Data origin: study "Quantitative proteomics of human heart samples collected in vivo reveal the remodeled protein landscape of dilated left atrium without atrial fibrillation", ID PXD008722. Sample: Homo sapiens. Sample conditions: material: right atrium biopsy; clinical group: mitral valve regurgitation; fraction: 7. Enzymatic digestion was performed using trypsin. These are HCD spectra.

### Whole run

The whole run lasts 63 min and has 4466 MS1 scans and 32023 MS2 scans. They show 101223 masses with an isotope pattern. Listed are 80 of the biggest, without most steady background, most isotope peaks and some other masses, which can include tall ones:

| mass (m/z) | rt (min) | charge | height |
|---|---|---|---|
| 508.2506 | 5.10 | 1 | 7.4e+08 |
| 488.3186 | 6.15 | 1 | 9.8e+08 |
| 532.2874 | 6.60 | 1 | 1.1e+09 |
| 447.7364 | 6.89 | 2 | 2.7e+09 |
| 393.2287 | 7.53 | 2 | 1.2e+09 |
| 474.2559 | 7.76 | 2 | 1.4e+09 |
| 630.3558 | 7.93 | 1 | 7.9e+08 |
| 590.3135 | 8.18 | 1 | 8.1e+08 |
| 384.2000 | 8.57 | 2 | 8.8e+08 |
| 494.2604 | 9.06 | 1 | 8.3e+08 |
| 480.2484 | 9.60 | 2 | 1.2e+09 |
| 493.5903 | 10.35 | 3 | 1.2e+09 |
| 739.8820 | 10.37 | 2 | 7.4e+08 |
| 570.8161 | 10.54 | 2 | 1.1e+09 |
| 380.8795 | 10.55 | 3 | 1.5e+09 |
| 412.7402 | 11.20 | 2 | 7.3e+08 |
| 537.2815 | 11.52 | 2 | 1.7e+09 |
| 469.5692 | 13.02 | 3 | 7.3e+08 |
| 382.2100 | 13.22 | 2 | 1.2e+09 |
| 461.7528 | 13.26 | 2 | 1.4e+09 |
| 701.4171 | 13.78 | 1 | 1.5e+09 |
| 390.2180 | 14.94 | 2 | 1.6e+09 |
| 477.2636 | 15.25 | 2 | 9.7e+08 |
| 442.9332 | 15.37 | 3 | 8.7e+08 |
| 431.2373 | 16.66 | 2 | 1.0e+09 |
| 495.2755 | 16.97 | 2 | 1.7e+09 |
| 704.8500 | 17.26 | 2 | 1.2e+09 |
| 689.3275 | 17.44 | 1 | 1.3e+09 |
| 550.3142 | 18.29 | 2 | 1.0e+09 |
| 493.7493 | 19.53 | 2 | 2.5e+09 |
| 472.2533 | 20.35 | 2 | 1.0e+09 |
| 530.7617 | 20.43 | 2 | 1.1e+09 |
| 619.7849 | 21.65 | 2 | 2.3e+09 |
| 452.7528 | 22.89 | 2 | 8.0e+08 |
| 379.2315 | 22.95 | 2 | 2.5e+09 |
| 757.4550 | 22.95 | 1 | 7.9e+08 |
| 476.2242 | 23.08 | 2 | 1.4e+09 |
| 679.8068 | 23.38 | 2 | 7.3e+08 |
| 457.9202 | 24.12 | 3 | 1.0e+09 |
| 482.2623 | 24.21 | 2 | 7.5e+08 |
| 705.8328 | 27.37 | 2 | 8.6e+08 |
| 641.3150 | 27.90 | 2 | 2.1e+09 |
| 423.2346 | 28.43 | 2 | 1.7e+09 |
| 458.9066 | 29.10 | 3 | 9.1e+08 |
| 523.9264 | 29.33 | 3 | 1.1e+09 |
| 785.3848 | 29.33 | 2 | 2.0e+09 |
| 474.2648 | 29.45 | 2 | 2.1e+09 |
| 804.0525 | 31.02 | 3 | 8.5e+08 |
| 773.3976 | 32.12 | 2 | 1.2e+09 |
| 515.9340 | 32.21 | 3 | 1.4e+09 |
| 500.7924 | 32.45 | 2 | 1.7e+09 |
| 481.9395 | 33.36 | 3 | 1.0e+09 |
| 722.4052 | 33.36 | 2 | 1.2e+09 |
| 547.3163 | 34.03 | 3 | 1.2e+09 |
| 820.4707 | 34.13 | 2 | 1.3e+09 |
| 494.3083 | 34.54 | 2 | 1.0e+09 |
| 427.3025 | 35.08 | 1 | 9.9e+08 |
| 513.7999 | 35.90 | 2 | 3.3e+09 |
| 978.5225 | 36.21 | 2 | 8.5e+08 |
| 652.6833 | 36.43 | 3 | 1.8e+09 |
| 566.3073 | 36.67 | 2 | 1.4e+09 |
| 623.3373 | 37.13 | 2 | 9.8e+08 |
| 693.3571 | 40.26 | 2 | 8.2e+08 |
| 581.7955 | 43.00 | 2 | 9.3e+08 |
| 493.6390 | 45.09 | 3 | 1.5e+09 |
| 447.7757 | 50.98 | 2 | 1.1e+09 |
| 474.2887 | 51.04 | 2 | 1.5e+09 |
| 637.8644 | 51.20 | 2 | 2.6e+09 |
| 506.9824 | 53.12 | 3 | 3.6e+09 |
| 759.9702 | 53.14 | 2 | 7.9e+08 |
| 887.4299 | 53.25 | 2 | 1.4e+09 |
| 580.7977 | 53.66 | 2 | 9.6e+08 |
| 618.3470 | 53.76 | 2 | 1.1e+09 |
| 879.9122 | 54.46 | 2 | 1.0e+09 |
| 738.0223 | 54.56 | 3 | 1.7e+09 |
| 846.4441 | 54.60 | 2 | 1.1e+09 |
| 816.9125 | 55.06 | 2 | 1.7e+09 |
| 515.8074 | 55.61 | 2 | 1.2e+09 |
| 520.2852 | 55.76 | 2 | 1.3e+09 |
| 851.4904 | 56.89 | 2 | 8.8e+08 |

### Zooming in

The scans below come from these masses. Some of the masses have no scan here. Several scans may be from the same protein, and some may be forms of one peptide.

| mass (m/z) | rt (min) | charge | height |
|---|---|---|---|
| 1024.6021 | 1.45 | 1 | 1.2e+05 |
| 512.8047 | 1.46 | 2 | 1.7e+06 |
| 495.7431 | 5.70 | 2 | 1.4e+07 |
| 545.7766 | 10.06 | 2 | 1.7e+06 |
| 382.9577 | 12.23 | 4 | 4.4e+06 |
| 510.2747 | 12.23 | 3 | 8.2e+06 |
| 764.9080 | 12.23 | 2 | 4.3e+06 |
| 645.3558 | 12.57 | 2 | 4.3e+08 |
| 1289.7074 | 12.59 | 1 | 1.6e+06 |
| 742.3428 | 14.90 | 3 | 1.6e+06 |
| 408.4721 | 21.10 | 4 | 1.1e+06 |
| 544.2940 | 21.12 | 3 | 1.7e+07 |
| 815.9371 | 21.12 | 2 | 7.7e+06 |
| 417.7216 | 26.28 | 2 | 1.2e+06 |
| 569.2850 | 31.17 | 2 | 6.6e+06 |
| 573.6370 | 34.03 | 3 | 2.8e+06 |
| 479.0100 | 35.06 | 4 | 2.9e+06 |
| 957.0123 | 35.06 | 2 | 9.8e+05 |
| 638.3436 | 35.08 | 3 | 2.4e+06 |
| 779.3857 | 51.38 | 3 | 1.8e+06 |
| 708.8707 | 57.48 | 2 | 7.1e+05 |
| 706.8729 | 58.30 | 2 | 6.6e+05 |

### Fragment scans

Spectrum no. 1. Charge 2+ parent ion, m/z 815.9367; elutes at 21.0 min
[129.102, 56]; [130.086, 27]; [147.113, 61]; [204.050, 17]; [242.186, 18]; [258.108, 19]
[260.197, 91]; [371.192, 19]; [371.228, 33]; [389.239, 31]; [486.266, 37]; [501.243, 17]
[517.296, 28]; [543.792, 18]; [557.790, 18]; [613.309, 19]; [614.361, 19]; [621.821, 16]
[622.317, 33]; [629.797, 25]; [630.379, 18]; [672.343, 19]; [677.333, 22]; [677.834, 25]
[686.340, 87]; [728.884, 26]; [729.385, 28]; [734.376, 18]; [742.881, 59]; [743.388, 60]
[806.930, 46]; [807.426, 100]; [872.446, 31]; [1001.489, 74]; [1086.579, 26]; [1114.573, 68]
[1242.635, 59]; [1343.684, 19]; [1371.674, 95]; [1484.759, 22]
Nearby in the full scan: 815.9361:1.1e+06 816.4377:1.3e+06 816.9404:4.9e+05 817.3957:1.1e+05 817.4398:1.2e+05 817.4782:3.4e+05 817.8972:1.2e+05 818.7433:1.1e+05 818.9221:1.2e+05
Top hit: RLSEKEEEIQELK
Confidence in the match: very high, 99%
Other possibilities: none
Protein: cGMP-dependent protein kinase 1 (PRKG1, Q13976)
Peaks accounted for: 129.102 -> y1-H2O | 130.086 -> y1-NH3 | 147.113 -> y1 | 242.186 -> y2-H2O | 258.108 -> internal QE | 260.197 -> y2 | 371.192 -> internal EIQ | 371.228 -> y3-H2O | 389.239 -> y3 | 486.266 -> b4 | 501.243 -> b8++ | 517.296 -> y4 | 557.790 -> b9++ | 613.309 -> b10-NH3++ | 614.361 -> b5 | 621.821 -> b10++ | 630.379 -> y5 | 672.343 -> y11-H2O++ | 677.333 -> b11-H2O++ | 677.834 -> b11-H2O++ M+1 | 686.340 -> b11++ | 728.884 -> y12-H2O++ | 729.385 -> y12-H2O++ M+1 | 734.376 -> b12-NH3++ | 742.881 -> b12++ | 743.388 -> b12++ M+1 | 806.930 -> parent-H2O++ | 807.426 -> parent-NH3++ | 872.446 -> b7 | 1001.489 -> b8 | 1086.579 -> a9 | 1114.573 -> b9 | 1242.635 -> b10 | 1343.684 -> a11 | 1371.674 -> b11 | 1484.759 -> b12

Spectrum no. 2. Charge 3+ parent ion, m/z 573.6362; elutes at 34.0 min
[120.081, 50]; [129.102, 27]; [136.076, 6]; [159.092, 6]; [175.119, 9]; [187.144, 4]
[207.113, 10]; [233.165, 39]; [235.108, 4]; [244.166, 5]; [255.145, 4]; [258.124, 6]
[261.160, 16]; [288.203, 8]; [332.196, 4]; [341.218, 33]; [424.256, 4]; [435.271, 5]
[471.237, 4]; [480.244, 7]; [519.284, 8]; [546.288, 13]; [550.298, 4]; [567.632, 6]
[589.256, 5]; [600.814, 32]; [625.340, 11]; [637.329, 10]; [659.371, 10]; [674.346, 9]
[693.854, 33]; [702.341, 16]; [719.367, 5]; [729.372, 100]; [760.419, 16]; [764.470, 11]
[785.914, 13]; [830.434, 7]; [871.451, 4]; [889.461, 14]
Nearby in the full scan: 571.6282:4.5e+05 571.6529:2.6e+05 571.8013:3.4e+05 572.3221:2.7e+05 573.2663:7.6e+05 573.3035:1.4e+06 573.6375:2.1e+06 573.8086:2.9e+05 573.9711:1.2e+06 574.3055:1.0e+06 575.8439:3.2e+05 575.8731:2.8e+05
Top hit: TERDSLKETIEELR
Confidence in the match: very high, 99%
Other possibilities: none
Protein: Protein Hook homolog 3 (HOOK3, Q86VS8)
Peaks accounted for: 175.119 -> y1 | 288.203 -> y2 | 471.237 -> b8-H2O++ | 480.244 -> b8++ | 546.288 -> y4 | 567.632 -> parent-H2O+++ | 589.256 -> b5 | 659.371 -> y5 | 674.346 -> a6 | 702.341 -> b6 | 760.419 -> y6 | 830.434 -> b7 | 871.451 -> y7-H2O | 889.461 -> y7

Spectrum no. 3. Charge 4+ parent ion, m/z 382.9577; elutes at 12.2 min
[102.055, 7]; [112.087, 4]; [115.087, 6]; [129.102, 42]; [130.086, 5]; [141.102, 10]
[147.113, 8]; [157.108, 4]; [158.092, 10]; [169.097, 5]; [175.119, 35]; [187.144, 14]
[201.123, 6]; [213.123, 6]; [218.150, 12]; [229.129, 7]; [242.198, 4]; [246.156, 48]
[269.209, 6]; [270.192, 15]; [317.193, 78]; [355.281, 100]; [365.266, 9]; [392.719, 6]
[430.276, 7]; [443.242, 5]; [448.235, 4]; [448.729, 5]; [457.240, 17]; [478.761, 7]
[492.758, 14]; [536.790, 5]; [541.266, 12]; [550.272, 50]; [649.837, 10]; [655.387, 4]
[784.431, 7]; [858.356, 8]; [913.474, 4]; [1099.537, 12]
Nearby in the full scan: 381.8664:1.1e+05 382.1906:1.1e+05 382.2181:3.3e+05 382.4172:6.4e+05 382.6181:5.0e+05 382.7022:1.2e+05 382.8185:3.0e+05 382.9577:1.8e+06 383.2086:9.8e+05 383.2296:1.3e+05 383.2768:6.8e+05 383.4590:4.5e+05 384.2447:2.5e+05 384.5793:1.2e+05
Top hit: LKREQEEADIAAR
Confidence in the match: very high, 98%
Other possibilities: none
Protein: Sorbin and SH3 domain-containing protein 1 (SORBS1, Q9BX66)
Peaks accounted for: 102.055 -> immonium E | 112.087 -> immonium R-NH3 | 157.108 -> y1-H2O | 158.092 -> y1-NH3 | 175.119 -> y1 | 229.129 -> y2-NH3 | 246.156 -> y2 | 317.193 -> y3 | 392.719 -> b6++ | 430.276 -> y4 | 448.235 -> b7-H2O++ | 448.729 -> b7-NH3++ | 457.240 -> b7++ | 492.758 -> b8++ | 541.266 -> b9-H2O++ | 550.272 -> b9++ | 655.387 -> b5 | 784.431 -> b6 | 913.474 -> b7 | 1099.537 -> b9

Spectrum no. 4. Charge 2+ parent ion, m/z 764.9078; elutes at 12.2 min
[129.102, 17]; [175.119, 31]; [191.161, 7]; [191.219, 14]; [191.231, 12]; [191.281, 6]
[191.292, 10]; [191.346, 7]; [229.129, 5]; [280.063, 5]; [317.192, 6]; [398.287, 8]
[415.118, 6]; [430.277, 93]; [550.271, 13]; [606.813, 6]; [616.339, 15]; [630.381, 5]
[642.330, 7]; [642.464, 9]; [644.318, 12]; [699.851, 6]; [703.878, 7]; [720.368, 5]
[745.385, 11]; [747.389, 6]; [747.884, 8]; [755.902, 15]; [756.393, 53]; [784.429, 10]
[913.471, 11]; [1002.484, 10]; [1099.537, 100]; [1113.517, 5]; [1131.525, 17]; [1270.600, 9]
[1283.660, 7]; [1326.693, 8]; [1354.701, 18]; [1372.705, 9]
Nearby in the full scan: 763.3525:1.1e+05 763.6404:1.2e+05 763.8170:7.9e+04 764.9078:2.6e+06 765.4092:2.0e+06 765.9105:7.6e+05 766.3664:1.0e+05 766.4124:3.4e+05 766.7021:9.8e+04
Same neutral mass as scan 3, at another charge and at about the same time. Recurring here: scan 3's b6, b7, b9, b9++, y1, y3 and y4.
Top hit: LKREQEEADIAAR
Confidence in the match: very high, 99%
Other possibilities: none
Protein: Sorbin and SH3 domain-containing protein 1 (SORBS1, Q9BX66)
Peaks accounted for: 175.119 -> y1 | 229.129 -> y2-NH3 | 317.192 -> y3 | 398.287 -> b3 | 430.277 -> y4 | 550.271 -> b9++ | 606.813 -> b10++ | 616.339 -> y6 | 642.330 -> b11++ | 644.318 -> y11++ | 699.851 -> y12-NH3++ | 745.385 -> y7 | 755.902 -> parent-H2O++ | 756.393 -> parent-NH3++ | 784.429 -> b6 | 913.471 -> b7 | 1002.484 -> y9 | 1099.537 -> b9 | 1113.517 -> y10-H2O | 1131.525 -> y10 | 1270.600 -> y11-NH3 | 1283.660 -> b11 | 1326.693 -> a12 | 1354.701 -> b12

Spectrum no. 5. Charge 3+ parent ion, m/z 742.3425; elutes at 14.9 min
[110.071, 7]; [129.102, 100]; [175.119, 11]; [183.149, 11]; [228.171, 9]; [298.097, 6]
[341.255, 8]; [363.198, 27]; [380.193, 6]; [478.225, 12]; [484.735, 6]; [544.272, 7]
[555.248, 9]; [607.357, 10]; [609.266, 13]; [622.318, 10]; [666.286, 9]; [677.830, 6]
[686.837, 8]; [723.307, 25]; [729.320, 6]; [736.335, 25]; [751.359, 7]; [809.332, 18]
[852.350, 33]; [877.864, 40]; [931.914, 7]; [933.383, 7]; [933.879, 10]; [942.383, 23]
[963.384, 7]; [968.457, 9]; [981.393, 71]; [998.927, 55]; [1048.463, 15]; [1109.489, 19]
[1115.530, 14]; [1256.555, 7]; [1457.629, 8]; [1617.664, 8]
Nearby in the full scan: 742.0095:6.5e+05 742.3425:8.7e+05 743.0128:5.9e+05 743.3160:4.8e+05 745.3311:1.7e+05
Top hit: KVIEHC[Carbamidomethyl]SNFKEENMDTSR at M+1
Confidence in the match: very high, 99%
Other possibilities: none
Protein: Protein zer-1 homolog (ZER1, Q7Z7L7)
Peaks accounted for: 110.071 -> immonium H | 175.119 -> y1 | 228.171 -> b2 | 298.097 -> internal HC[Carbamidomethyl] | 341.255 -> b3 | 363.198 -> y3 | 380.193 -> internal IEH | 478.225 -> y4 | 484.735 -> b8++ | 555.248 -> y9++ | 607.357 -> b5 | 609.266 -> y5 | 622.318 -> b10++ | 666.286 -> y16+++ | 677.830 -> b11-H2O++ | 686.837 -> b11++ | 723.307 -> y6 | 729.320 -> y12++ | 736.335 -> parent-NH3+++ | 751.359 -> b12++ | 809.332 -> y13++ | 852.350 -> y7 | 877.864 -> y14++ | 933.383 -> y15-H2O++ | 933.879 -> y15-NH3++ | 942.383 -> y15++ | 963.384 -> y8-H2O | 968.457 -> b8 | 981.393 -> y8 | 998.927 -> y16++ | 1048.463 -> y17++ | 1109.489 -> y9 | 1115.530 -> b9 | 1256.555 -> y10 | 1457.629 -> y12 | 1617.664 -> y13

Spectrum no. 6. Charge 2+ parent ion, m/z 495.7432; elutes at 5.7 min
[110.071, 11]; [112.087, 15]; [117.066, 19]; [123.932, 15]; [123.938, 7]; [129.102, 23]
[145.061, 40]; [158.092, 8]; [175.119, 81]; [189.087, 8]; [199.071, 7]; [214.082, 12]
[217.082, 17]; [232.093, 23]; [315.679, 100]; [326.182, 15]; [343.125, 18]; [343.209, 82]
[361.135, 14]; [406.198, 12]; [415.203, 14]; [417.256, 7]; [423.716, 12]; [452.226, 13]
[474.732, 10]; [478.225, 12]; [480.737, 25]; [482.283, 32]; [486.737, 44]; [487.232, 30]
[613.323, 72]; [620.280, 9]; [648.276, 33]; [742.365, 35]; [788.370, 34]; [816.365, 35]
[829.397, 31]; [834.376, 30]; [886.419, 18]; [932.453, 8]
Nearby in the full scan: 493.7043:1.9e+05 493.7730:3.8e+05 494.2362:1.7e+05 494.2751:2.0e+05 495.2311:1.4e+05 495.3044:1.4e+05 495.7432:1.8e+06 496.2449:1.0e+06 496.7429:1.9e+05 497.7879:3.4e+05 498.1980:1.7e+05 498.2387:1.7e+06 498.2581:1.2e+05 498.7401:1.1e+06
Top hit: SGSEMRPAR
Confidence in the match: very high, 99%
Other possibilities: none
Protein: Sorbin and SH3 domain-containing protein 1 (SORBS1, Q9BX66)
Peaks accounted for: 112.087 -> immonium R-NH3 | 117.066 -> a2 | 145.061 -> b2 | 158.092 -> y1-NH3 | 175.119 -> y1 | 189.087 -> internal SE-CO | 199.071 -> internal SE-H2O | 214.082 -> b3-H2O | 217.082 -> internal SE | 232.093 -> b3 | 315.679 -> y5++ | 326.182 -> y3-NH3 | 343.125 -> b4-H2O | 343.209 -> y3 | 361.135 -> b4 | 415.203 -> y7-NH3++ | 423.716 -> y7++ | 452.226 -> y8++ | 482.283 -> y4-NH3 | 486.737 -> parent-H2O++ | 487.232 -> parent-NH3++ | 613.323 -> y5-NH3 | 620.280 -> a6 | 648.276 -> b6 | 742.365 -> y6-NH3 | 788.370 -> a8 | 816.365 -> b8 | 829.397 -> y7-NH3 | 886.419 -> y8-NH3

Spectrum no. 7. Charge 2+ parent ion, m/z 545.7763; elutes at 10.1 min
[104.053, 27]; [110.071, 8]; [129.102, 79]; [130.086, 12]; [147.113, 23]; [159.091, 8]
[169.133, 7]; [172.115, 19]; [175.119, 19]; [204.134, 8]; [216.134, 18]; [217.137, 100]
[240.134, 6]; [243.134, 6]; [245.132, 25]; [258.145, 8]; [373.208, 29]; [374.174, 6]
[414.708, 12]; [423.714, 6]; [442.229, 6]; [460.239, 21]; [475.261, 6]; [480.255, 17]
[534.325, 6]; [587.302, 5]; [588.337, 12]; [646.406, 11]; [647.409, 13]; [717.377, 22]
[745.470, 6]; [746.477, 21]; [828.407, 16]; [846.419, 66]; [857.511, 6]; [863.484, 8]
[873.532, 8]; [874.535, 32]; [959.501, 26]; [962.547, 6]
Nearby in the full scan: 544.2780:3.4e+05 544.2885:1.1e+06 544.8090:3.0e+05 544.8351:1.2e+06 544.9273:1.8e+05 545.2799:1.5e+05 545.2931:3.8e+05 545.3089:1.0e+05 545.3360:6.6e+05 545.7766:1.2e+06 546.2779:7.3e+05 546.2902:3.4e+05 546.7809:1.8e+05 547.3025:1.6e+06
Top hit: MLEEKSPEK
Confidence in the match: very high, 99%
Other possibilities: none
Protein: Microtubule-associated protein 1A (MAP1A, P78559)
Peaks accounted for: 104.053 -> immonium M | 129.102 -> y1-H2O | 130.086 -> y1-NH3 | 147.113 -> y1 | 216.134 -> internal KS | 217.137 -> a2 | 243.134 -> internal LE | 245.132 -> b2 | 258.145 -> y2-H2O | 373.208 -> y3 | 374.174 -> b3 | 414.708 -> y7-H2O++ | 423.714 -> y7++ | 442.229 -> y4-H2O | 460.239 -> y4 | 480.255 -> y8++ | 588.337 -> y5 | 717.377 -> y6 | 828.407 -> y7-H2O | 846.419 -> y7 | 959.501 -> y8

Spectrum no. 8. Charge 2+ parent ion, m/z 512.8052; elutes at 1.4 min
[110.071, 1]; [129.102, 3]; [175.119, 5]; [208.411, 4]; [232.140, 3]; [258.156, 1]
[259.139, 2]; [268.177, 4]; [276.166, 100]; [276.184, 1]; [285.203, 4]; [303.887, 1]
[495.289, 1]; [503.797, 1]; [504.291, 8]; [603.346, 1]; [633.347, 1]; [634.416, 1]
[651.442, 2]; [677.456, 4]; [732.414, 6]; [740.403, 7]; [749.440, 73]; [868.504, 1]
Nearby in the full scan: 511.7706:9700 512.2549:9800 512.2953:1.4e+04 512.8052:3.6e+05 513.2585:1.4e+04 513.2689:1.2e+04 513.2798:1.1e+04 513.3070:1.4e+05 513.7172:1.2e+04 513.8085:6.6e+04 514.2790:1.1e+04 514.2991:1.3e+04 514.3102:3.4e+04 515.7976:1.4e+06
Top hit: KRHIVDTR
Confidence in the match: very high, 99%
Other possibilities: none
Protein: cGMP-dependent protein kinase 1 (PRKG1, Q13976)
Peaks accounted for: 110.071 -> immonium H | 175.119 -> y1 | 258.156 -> y2-H2O | 259.139 -> y2-NH3 | 268.177 -> b4++ | 276.166 -> y2 | 285.203 -> b2 | 503.797 -> parent-H2O++ | 504.291 -> parent-NH3++ | 603.346 -> y5 | 634.416 -> b5 | 732.414 -> b6-NH3 | 740.403 -> y6 | 749.440 -> b6

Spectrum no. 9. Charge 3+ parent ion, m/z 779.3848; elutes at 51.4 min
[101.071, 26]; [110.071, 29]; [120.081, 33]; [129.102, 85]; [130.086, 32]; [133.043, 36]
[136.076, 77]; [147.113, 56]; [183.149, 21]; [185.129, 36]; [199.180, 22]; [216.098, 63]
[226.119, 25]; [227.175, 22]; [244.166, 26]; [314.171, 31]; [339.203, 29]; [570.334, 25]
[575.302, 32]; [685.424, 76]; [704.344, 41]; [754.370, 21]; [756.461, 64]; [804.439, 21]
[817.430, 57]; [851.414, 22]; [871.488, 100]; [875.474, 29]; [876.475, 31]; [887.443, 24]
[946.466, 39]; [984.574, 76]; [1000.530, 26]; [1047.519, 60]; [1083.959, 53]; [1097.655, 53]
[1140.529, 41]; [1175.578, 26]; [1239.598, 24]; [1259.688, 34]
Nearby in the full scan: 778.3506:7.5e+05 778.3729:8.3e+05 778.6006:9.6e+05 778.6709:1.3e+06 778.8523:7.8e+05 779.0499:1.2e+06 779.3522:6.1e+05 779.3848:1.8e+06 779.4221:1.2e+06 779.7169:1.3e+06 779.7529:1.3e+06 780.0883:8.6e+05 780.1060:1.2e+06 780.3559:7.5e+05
Top hit: TNLDKDLSLC[Carbamidomethyl]QTELEADLEK at M+1
Confidence in the match: very high, 99%
Other possibilities: none
Protein: Sorbin and SH3 domain-containing protein 1 (SORBS1, Q9BX66)
Peaks accounted for: 101.071 -> immonium Q | 129.102 -> y1-H2O | 130.086 -> y1-NH3 | 133.043 -> immonium C(cam) | 147.113 -> y1 | 216.098 -> b2 | 314.171 -> internal LEA | 575.302 -> y5 | 704.344 -> y6 | 817.430 -> y7 | 887.443 -> b8 | 946.466 -> y8 | 1000.530 -> b9 | 1047.519 -> y9 | 1175.578 -> y10

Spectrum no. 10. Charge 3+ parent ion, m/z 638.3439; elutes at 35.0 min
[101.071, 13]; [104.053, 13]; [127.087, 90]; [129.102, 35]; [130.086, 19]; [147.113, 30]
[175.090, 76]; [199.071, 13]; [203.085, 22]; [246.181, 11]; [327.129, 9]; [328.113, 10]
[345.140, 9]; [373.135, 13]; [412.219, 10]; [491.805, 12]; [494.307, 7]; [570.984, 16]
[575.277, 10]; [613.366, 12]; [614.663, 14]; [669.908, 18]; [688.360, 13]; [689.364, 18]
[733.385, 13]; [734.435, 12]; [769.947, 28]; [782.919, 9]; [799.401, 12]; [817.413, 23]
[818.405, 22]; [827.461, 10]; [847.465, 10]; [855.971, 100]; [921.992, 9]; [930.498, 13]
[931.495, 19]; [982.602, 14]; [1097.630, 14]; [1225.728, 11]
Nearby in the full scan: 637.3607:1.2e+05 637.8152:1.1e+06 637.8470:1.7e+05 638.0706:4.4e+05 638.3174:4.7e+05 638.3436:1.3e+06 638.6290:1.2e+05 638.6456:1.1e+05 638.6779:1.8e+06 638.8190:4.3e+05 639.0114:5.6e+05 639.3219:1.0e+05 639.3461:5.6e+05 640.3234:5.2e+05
Top hit: AMGDAEIKDGERLPLAVK
Confidence in the match: very high, 99%
Other possibilities: none
Protein: Coatomer subunit beta' (COPB2, P35606)
Peaks accounted for: 104.053 -> immonium M | 129.102 -> y1-H2O | 130.086 -> y1-NH3 | 147.113 -> y1 | 175.090 -> a2 | 203.085 -> b2 | 246.181 -> y2 | 373.135 -> internal GDAE | 491.805 -> y9++ | 570.984 -> y16+++ | 613.366 -> y11++ | 614.663 -> y17+++ | 669.908 -> y12++ | 734.435 -> y13++ | 769.947 -> y14++ | 827.461 -> y15++ | 847.465 -> y16-NH3++ | 855.971 -> y16++ | 982.602 -> y9 | 1097.630 -> y10 | 1225.728 -> y11

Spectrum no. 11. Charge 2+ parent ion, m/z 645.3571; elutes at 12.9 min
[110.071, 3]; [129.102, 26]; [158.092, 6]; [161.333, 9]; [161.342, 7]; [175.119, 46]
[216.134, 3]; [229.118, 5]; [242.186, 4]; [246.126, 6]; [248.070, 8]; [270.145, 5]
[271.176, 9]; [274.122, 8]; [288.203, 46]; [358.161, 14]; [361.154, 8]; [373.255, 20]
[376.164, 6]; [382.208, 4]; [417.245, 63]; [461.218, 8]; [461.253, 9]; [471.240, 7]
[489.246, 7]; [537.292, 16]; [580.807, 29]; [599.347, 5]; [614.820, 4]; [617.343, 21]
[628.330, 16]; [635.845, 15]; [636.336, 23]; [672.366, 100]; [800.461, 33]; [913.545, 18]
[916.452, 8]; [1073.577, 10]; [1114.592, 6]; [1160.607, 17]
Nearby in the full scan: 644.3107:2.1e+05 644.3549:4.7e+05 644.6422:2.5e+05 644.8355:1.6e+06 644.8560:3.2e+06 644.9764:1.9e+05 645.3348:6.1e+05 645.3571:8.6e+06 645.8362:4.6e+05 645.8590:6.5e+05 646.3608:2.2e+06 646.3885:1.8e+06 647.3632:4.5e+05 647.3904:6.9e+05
Top hit: KSC[Carbamidomethyl]LKPSDVVR at M+1
Confidence in the match: very high, 99%
Other possibilities: none
Protein: Sorbin and SH3 domain-containing protein 1 (SORBS1, Q9BX66)
Peaks accounted for: 158.092 -> y1-NH3 | 175.119 -> y1 | 216.134 -> b2 | 242.186 -> internal LK | 246.126 -> internal C[Carbamidomethyl]L-CO | 248.070 -> internal SC[Carbamidomethyl] | 274.122 -> internal C[Carbamidomethyl]L | 361.154 -> internal SC[Carbamidomethyl]L | 373.255 -> y3 | 376.164 -> b3 | 461.253 -> a4 | 471.240 -> b4-H2O | 489.246 -> b4 | 537.292 -> y9++ | 580.807 -> y10++ | 617.343 -> b5 | 635.845 -> parent-H2O++ | 636.336 -> parent-NH3++ | 672.366 -> y6 | 800.461 -> y7 | 913.545 -> y8 | 916.452 -> b8 | 1073.577 -> y9 | 1114.592 -> b10 | 1160.607 -> y10

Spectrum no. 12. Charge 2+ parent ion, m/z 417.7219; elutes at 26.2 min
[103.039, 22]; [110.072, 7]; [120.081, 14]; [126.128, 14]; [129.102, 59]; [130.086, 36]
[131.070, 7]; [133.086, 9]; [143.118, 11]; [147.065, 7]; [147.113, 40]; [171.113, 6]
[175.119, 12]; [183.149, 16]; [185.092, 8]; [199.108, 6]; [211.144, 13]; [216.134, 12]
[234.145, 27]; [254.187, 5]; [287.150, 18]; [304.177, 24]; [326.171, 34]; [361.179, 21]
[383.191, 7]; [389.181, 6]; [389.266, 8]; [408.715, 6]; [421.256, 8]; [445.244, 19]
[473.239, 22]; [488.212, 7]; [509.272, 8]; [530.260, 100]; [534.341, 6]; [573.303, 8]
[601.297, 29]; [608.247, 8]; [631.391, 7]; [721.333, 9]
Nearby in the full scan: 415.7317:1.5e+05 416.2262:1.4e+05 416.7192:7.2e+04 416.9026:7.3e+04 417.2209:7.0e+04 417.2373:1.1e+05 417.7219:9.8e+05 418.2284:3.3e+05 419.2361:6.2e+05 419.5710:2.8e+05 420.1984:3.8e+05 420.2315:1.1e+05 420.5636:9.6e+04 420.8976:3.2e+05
Top hit: LPDQFSK
Confidence in the match: high, 90%
Other possibilities: none
Protein: Rap guanine nucleotide exchange factor 6 (RAPGEF6, Q8TEU7)
Peaks accounted for: 120.081 -> immonium F | 129.102 -> y1-H2O | 130.086 -> y1-NH3 | 147.113 -> y1 | 183.149 -> a2 | 211.144 -> b2 | 216.134 -> y2-H2O | 234.145 -> y2 | 326.171 -> b3 | 361.179 -> y6++ | 408.715 -> parent-H2O++ | 488.212 -> internal PDQF | 509.272 -> y4 | 573.303 -> a5 | 601.297 -> b5

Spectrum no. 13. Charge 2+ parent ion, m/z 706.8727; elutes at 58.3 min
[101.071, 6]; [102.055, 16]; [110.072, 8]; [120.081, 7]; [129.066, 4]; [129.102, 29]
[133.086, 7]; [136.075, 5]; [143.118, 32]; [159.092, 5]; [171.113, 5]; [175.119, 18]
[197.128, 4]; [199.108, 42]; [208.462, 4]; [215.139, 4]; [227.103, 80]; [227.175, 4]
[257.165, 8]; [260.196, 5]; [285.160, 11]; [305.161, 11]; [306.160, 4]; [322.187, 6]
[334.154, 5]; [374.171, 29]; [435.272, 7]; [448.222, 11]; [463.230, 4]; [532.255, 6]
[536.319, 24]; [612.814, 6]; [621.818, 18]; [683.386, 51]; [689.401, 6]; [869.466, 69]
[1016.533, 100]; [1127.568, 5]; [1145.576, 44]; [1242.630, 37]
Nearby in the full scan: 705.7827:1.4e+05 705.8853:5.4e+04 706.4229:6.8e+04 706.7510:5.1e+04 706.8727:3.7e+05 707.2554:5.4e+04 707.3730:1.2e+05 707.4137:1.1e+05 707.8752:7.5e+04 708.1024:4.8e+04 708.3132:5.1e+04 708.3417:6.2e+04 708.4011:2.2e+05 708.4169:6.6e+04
Top hit: GIPEFWFTIFR
Confidence in the match: very high, 99%
Other possibilities: none
Protein: Nucleosome assembly protein 1-like 4 (NAP1L4, Q99733)
Peaks accounted for: 102.055 -> immonium E | 120.081 -> immonium F | 143.118 -> a2 | 159.092 -> immonium W | 171.113 -> b2 | 175.119 -> y1 | 197.128 -> internal TI-H2O | 199.108 -> internal PE-CO | 215.139 -> internal TI | 227.103 -> internal PE | 305.161 -> y2-NH3 | 306.160 -> internal FW-CO | 322.187 -> y2 | 334.154 -> internal FW | 374.171 -> internal PEF | 435.272 -> y3 | 536.319 -> y4 | 612.814 -> y9-H2O++ | 621.818 -> y9++ | 683.386 -> y5 | 869.466 -> y6 | 1016.533 -> y7 | 1127.568 -> y8-H2O | 1145.576 -> y8 | 1242.630 -> y9

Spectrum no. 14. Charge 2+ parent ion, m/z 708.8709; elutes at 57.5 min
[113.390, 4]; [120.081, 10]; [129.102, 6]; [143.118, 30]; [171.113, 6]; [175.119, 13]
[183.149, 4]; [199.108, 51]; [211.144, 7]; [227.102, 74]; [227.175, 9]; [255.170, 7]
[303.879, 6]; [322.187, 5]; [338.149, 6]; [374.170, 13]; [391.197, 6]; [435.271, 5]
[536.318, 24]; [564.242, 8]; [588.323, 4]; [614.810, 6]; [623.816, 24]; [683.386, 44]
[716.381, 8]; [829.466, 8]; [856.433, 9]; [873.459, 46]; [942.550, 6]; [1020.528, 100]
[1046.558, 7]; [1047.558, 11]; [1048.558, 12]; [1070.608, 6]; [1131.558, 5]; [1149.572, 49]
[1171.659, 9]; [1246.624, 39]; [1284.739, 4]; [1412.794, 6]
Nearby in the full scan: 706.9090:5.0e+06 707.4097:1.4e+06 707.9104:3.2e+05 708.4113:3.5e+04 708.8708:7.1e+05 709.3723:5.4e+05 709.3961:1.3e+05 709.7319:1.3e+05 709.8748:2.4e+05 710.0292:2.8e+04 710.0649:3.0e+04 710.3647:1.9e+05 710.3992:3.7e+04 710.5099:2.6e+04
Relative to scan 13, the neutral mass is about 4.00 Da heavier. The peaks in common include scan 13's b2, y1, y2, y3, y4 and y5. Moved by the same mass, divided by the ion's charge: scan 13's y6 to 873.459, y7 to 1020.528, y8 to 1149.572, y9 to 1246.624, y9++ to 623.816.
Top hit: GIPEFW[Trp->Kynurenin]FTIFR
Confidence in the match: high, 90%
Other possibilities: none
Protein: Nucleosome assembly protein 1-like 4 (NAP1L4, Q99733)
Peaks accounted for: 120.081 -> immonium F | 143.118 -> a2 | 171.113 -> b2 | 175.119 -> y1 | 183.149 -> internal IP-CO | 199.108 -> internal PE-CO | 211.144 -> internal IP | 227.102 -> internal PE | 322.187 -> y2 | 338.149 -> internal FW[Trp->Kynurenin] | 374.170 -> internal PEF | 435.271 -> y3 | 536.318 -> y4 | 564.242 -> internal PEFW[Trp->Kynurenin] | 614.810 -> y9-H2O++ | 623.816 -> y9++ | 683.386 -> y5 | 856.433 -> y6-NH3 | 873.459 -> y6 | 1020.528 -> y7 | 1131.558 -> y8-H2O | 1149.572 -> y8 | 1246.624 -> y9

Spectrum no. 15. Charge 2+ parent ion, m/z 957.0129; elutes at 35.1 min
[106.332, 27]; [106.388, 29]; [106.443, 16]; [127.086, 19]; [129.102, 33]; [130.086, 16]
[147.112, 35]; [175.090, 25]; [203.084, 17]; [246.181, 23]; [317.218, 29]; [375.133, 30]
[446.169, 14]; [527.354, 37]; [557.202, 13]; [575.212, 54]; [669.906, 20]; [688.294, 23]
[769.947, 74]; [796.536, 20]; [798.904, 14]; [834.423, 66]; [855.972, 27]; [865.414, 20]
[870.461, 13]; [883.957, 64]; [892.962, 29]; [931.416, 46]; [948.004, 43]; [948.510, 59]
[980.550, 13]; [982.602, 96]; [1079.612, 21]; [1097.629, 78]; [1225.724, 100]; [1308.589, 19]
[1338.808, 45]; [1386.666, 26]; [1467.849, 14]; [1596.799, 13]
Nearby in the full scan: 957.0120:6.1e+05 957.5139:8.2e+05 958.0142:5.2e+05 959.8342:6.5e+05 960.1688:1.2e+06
Same neutral mass as scan 10, in a different charge state and at about the same time. Recurring here: that scan's y1, y2, y9, y10, y11, y12++, y14++ and y16++.
Top hit: AMGDAEIKDGERLPLAVK
Confidence in the match: very high, 99%
Other possibilities: none
Protein: Coatomer subunit beta' (COPB2, P35606)
Peaks accounted for: 129.102 -> y1-H2O | 130.086 -> y1-NH3 | 147.112 -> y1 | 175.090 -> a2 | 203.084 -> b2 | 246.181 -> y2 | 317.218 -> y3 | 375.133 -> b4 | 446.169 -> b5 | 527.354 -> y5 | 557.202 -> b6-H2O | 575.212 -> b6 | 669.906 -> y12++ | 688.294 -> b7 | 769.947 -> y14++ | 796.536 -> y7 | 798.904 -> b15++ | 834.423 -> b16++ | 855.972 -> y16++ | 883.957 -> b17++ | 931.416 -> b9 | 948.004 -> parent-H2O++ | 948.510 -> parent-H2O++ M+1 | 982.602 -> y9 | 1079.612 -> y10-H2O | 1097.629 -> y10 | 1225.724 -> y11 | 1338.808 -> y12 | 1386.666 -> b13 | 1467.849 -> y13 | 1596.799 -> b15

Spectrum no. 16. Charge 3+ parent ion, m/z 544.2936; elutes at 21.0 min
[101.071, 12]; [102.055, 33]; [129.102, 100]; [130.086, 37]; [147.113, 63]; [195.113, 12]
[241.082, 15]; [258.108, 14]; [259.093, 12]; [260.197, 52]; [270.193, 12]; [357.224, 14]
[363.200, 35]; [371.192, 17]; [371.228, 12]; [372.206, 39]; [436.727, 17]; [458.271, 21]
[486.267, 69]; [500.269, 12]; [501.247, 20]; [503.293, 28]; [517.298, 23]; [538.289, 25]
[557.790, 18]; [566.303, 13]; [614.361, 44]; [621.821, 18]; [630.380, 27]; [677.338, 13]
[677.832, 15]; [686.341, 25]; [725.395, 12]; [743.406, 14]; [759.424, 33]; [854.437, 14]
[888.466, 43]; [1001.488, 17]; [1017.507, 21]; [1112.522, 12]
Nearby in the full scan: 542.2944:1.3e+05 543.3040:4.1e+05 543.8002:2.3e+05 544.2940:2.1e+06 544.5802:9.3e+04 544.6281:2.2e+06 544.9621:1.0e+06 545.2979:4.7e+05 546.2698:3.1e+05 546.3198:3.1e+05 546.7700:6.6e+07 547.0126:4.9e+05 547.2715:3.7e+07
Same neutral mass as scan 1, at another charge and at about the same time. Shared peaks include that scan's b8++, b9++, b10++, b11++, y1, y2, y4 and y5.
Top hit: RLSEKEEEIQELK
Confidence in the match: very high, 99%
Other possibilities: none
Protein: cGMP-dependent protein kinase 1 (PRKG1, Q13976)
Peaks accounted for: 101.071 -> immonium Q | 102.055 -> immonium E | 129.102 -> y1-H2O | 130.086 -> y1-NH3 | 147.113 -> y1 | 241.082 -> internal EE-H2O | 258.108 -> internal QE | 259.093 -> internal EE | 260.197 -> y2 | 270.193 -> b2 | 357.224 -> b3 | 363.200 -> b6-H2O++ | 371.192 -> internal EIQ | 371.228 -> y3-H2O | 372.206 -> b6++ | 436.727 -> b7++ | 458.271 -> a4 | 486.267 -> b4 | 500.269 -> y4-NH3 | 501.247 -> b8++ | 517.298 -> y4 | 538.289 -> parent-H2O+++ | 557.790 -> b9++ | 614.361 -> b5 | 621.821 -> b10++ | 630.380 -> y5 | 677.338 -> b11-H2O++ | 677.832 -> b11-NH3++ | 686.341 -> b11++ | 725.395 -> b6-H2O | 743.406 -> b6 | 759.424 -> y6 | 854.437 -> b7-H2O | 888.466 -> y7 | 1001.488 -> b8 | 1017.507 -> y8

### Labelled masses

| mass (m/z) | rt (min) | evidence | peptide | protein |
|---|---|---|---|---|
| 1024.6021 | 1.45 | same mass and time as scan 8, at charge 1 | KRHIVDTR | PRKG1 |
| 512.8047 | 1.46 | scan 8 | KRHIVDTR | PRKG1 |
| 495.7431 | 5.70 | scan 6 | SGSEMRPAR | SORBS1 |
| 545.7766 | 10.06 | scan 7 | MLEEKSPEK | MAP1A |
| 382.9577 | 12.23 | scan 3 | LKREQEEADIAAR | SORBS1 |
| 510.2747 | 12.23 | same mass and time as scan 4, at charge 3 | LKREQEEADIAAR | SORBS1 |
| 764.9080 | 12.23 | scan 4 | LKREQEEADIAAR | SORBS1 |
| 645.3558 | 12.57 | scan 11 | KSC[Carbamidomethyl]LKPSDVVR at M+1 | SORBS1 |
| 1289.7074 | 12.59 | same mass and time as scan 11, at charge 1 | KSC[Carbamidomethyl]LKPSDVVR at M+1 | SORBS1 |
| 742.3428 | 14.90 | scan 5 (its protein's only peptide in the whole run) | KVIEHC[Carbamidomethyl]SNFKEENMDTSR at M+1 | ZER1 (rests on one peptide) |
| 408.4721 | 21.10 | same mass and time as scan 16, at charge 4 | RLSEKEEEIQELK | PRKG1 |
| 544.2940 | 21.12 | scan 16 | RLSEKEEEIQELK | PRKG1 |
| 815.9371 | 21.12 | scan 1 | RLSEKEEEIQELK | PRKG1 |
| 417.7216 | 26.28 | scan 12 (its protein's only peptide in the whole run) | LPDQFSK | RAPGEF6 (rests on one peptide) |
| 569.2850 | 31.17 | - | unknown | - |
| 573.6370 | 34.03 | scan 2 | TERDSLKETIEELR | HOOK3 |
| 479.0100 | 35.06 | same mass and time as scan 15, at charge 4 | AMGDAEIKDGERLPLAVK | COPB2 |
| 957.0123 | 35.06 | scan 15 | AMGDAEIKDGERLPLAVK | COPB2 |
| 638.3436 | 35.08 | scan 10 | AMGDAEIKDGERLPLAVK | COPB2 |
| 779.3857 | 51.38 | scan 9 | TNLDKDLSLC[Carbamidomethyl]QTELEADLEK at M+1 | SORBS1 |
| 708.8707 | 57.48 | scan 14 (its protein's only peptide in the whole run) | GIPEFW[Trp->Kynurenin]FTIFR | NAP1L4 (rests on one peptide) |
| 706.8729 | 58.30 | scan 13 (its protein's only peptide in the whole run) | GIPEFWFTIFR | NAP1L4 (rests on one peptide) |

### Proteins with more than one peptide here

- Scans 1, 8 and 16: 2 peptides of cGMP-dependent protein kinase 1 (PRKG1, Q13976). These scans cover residues 25-37 and 394-401 of its 671 residues.
- Scans 3, 4, 6, 9 and 11: 4 peptides of Sorbin and SH3 domain-containing protein 1 (SORBS1, Q9BX66). These scans cover residues 602-621, 747-759, 791-799 and 1148-1158 of its 1292 residues.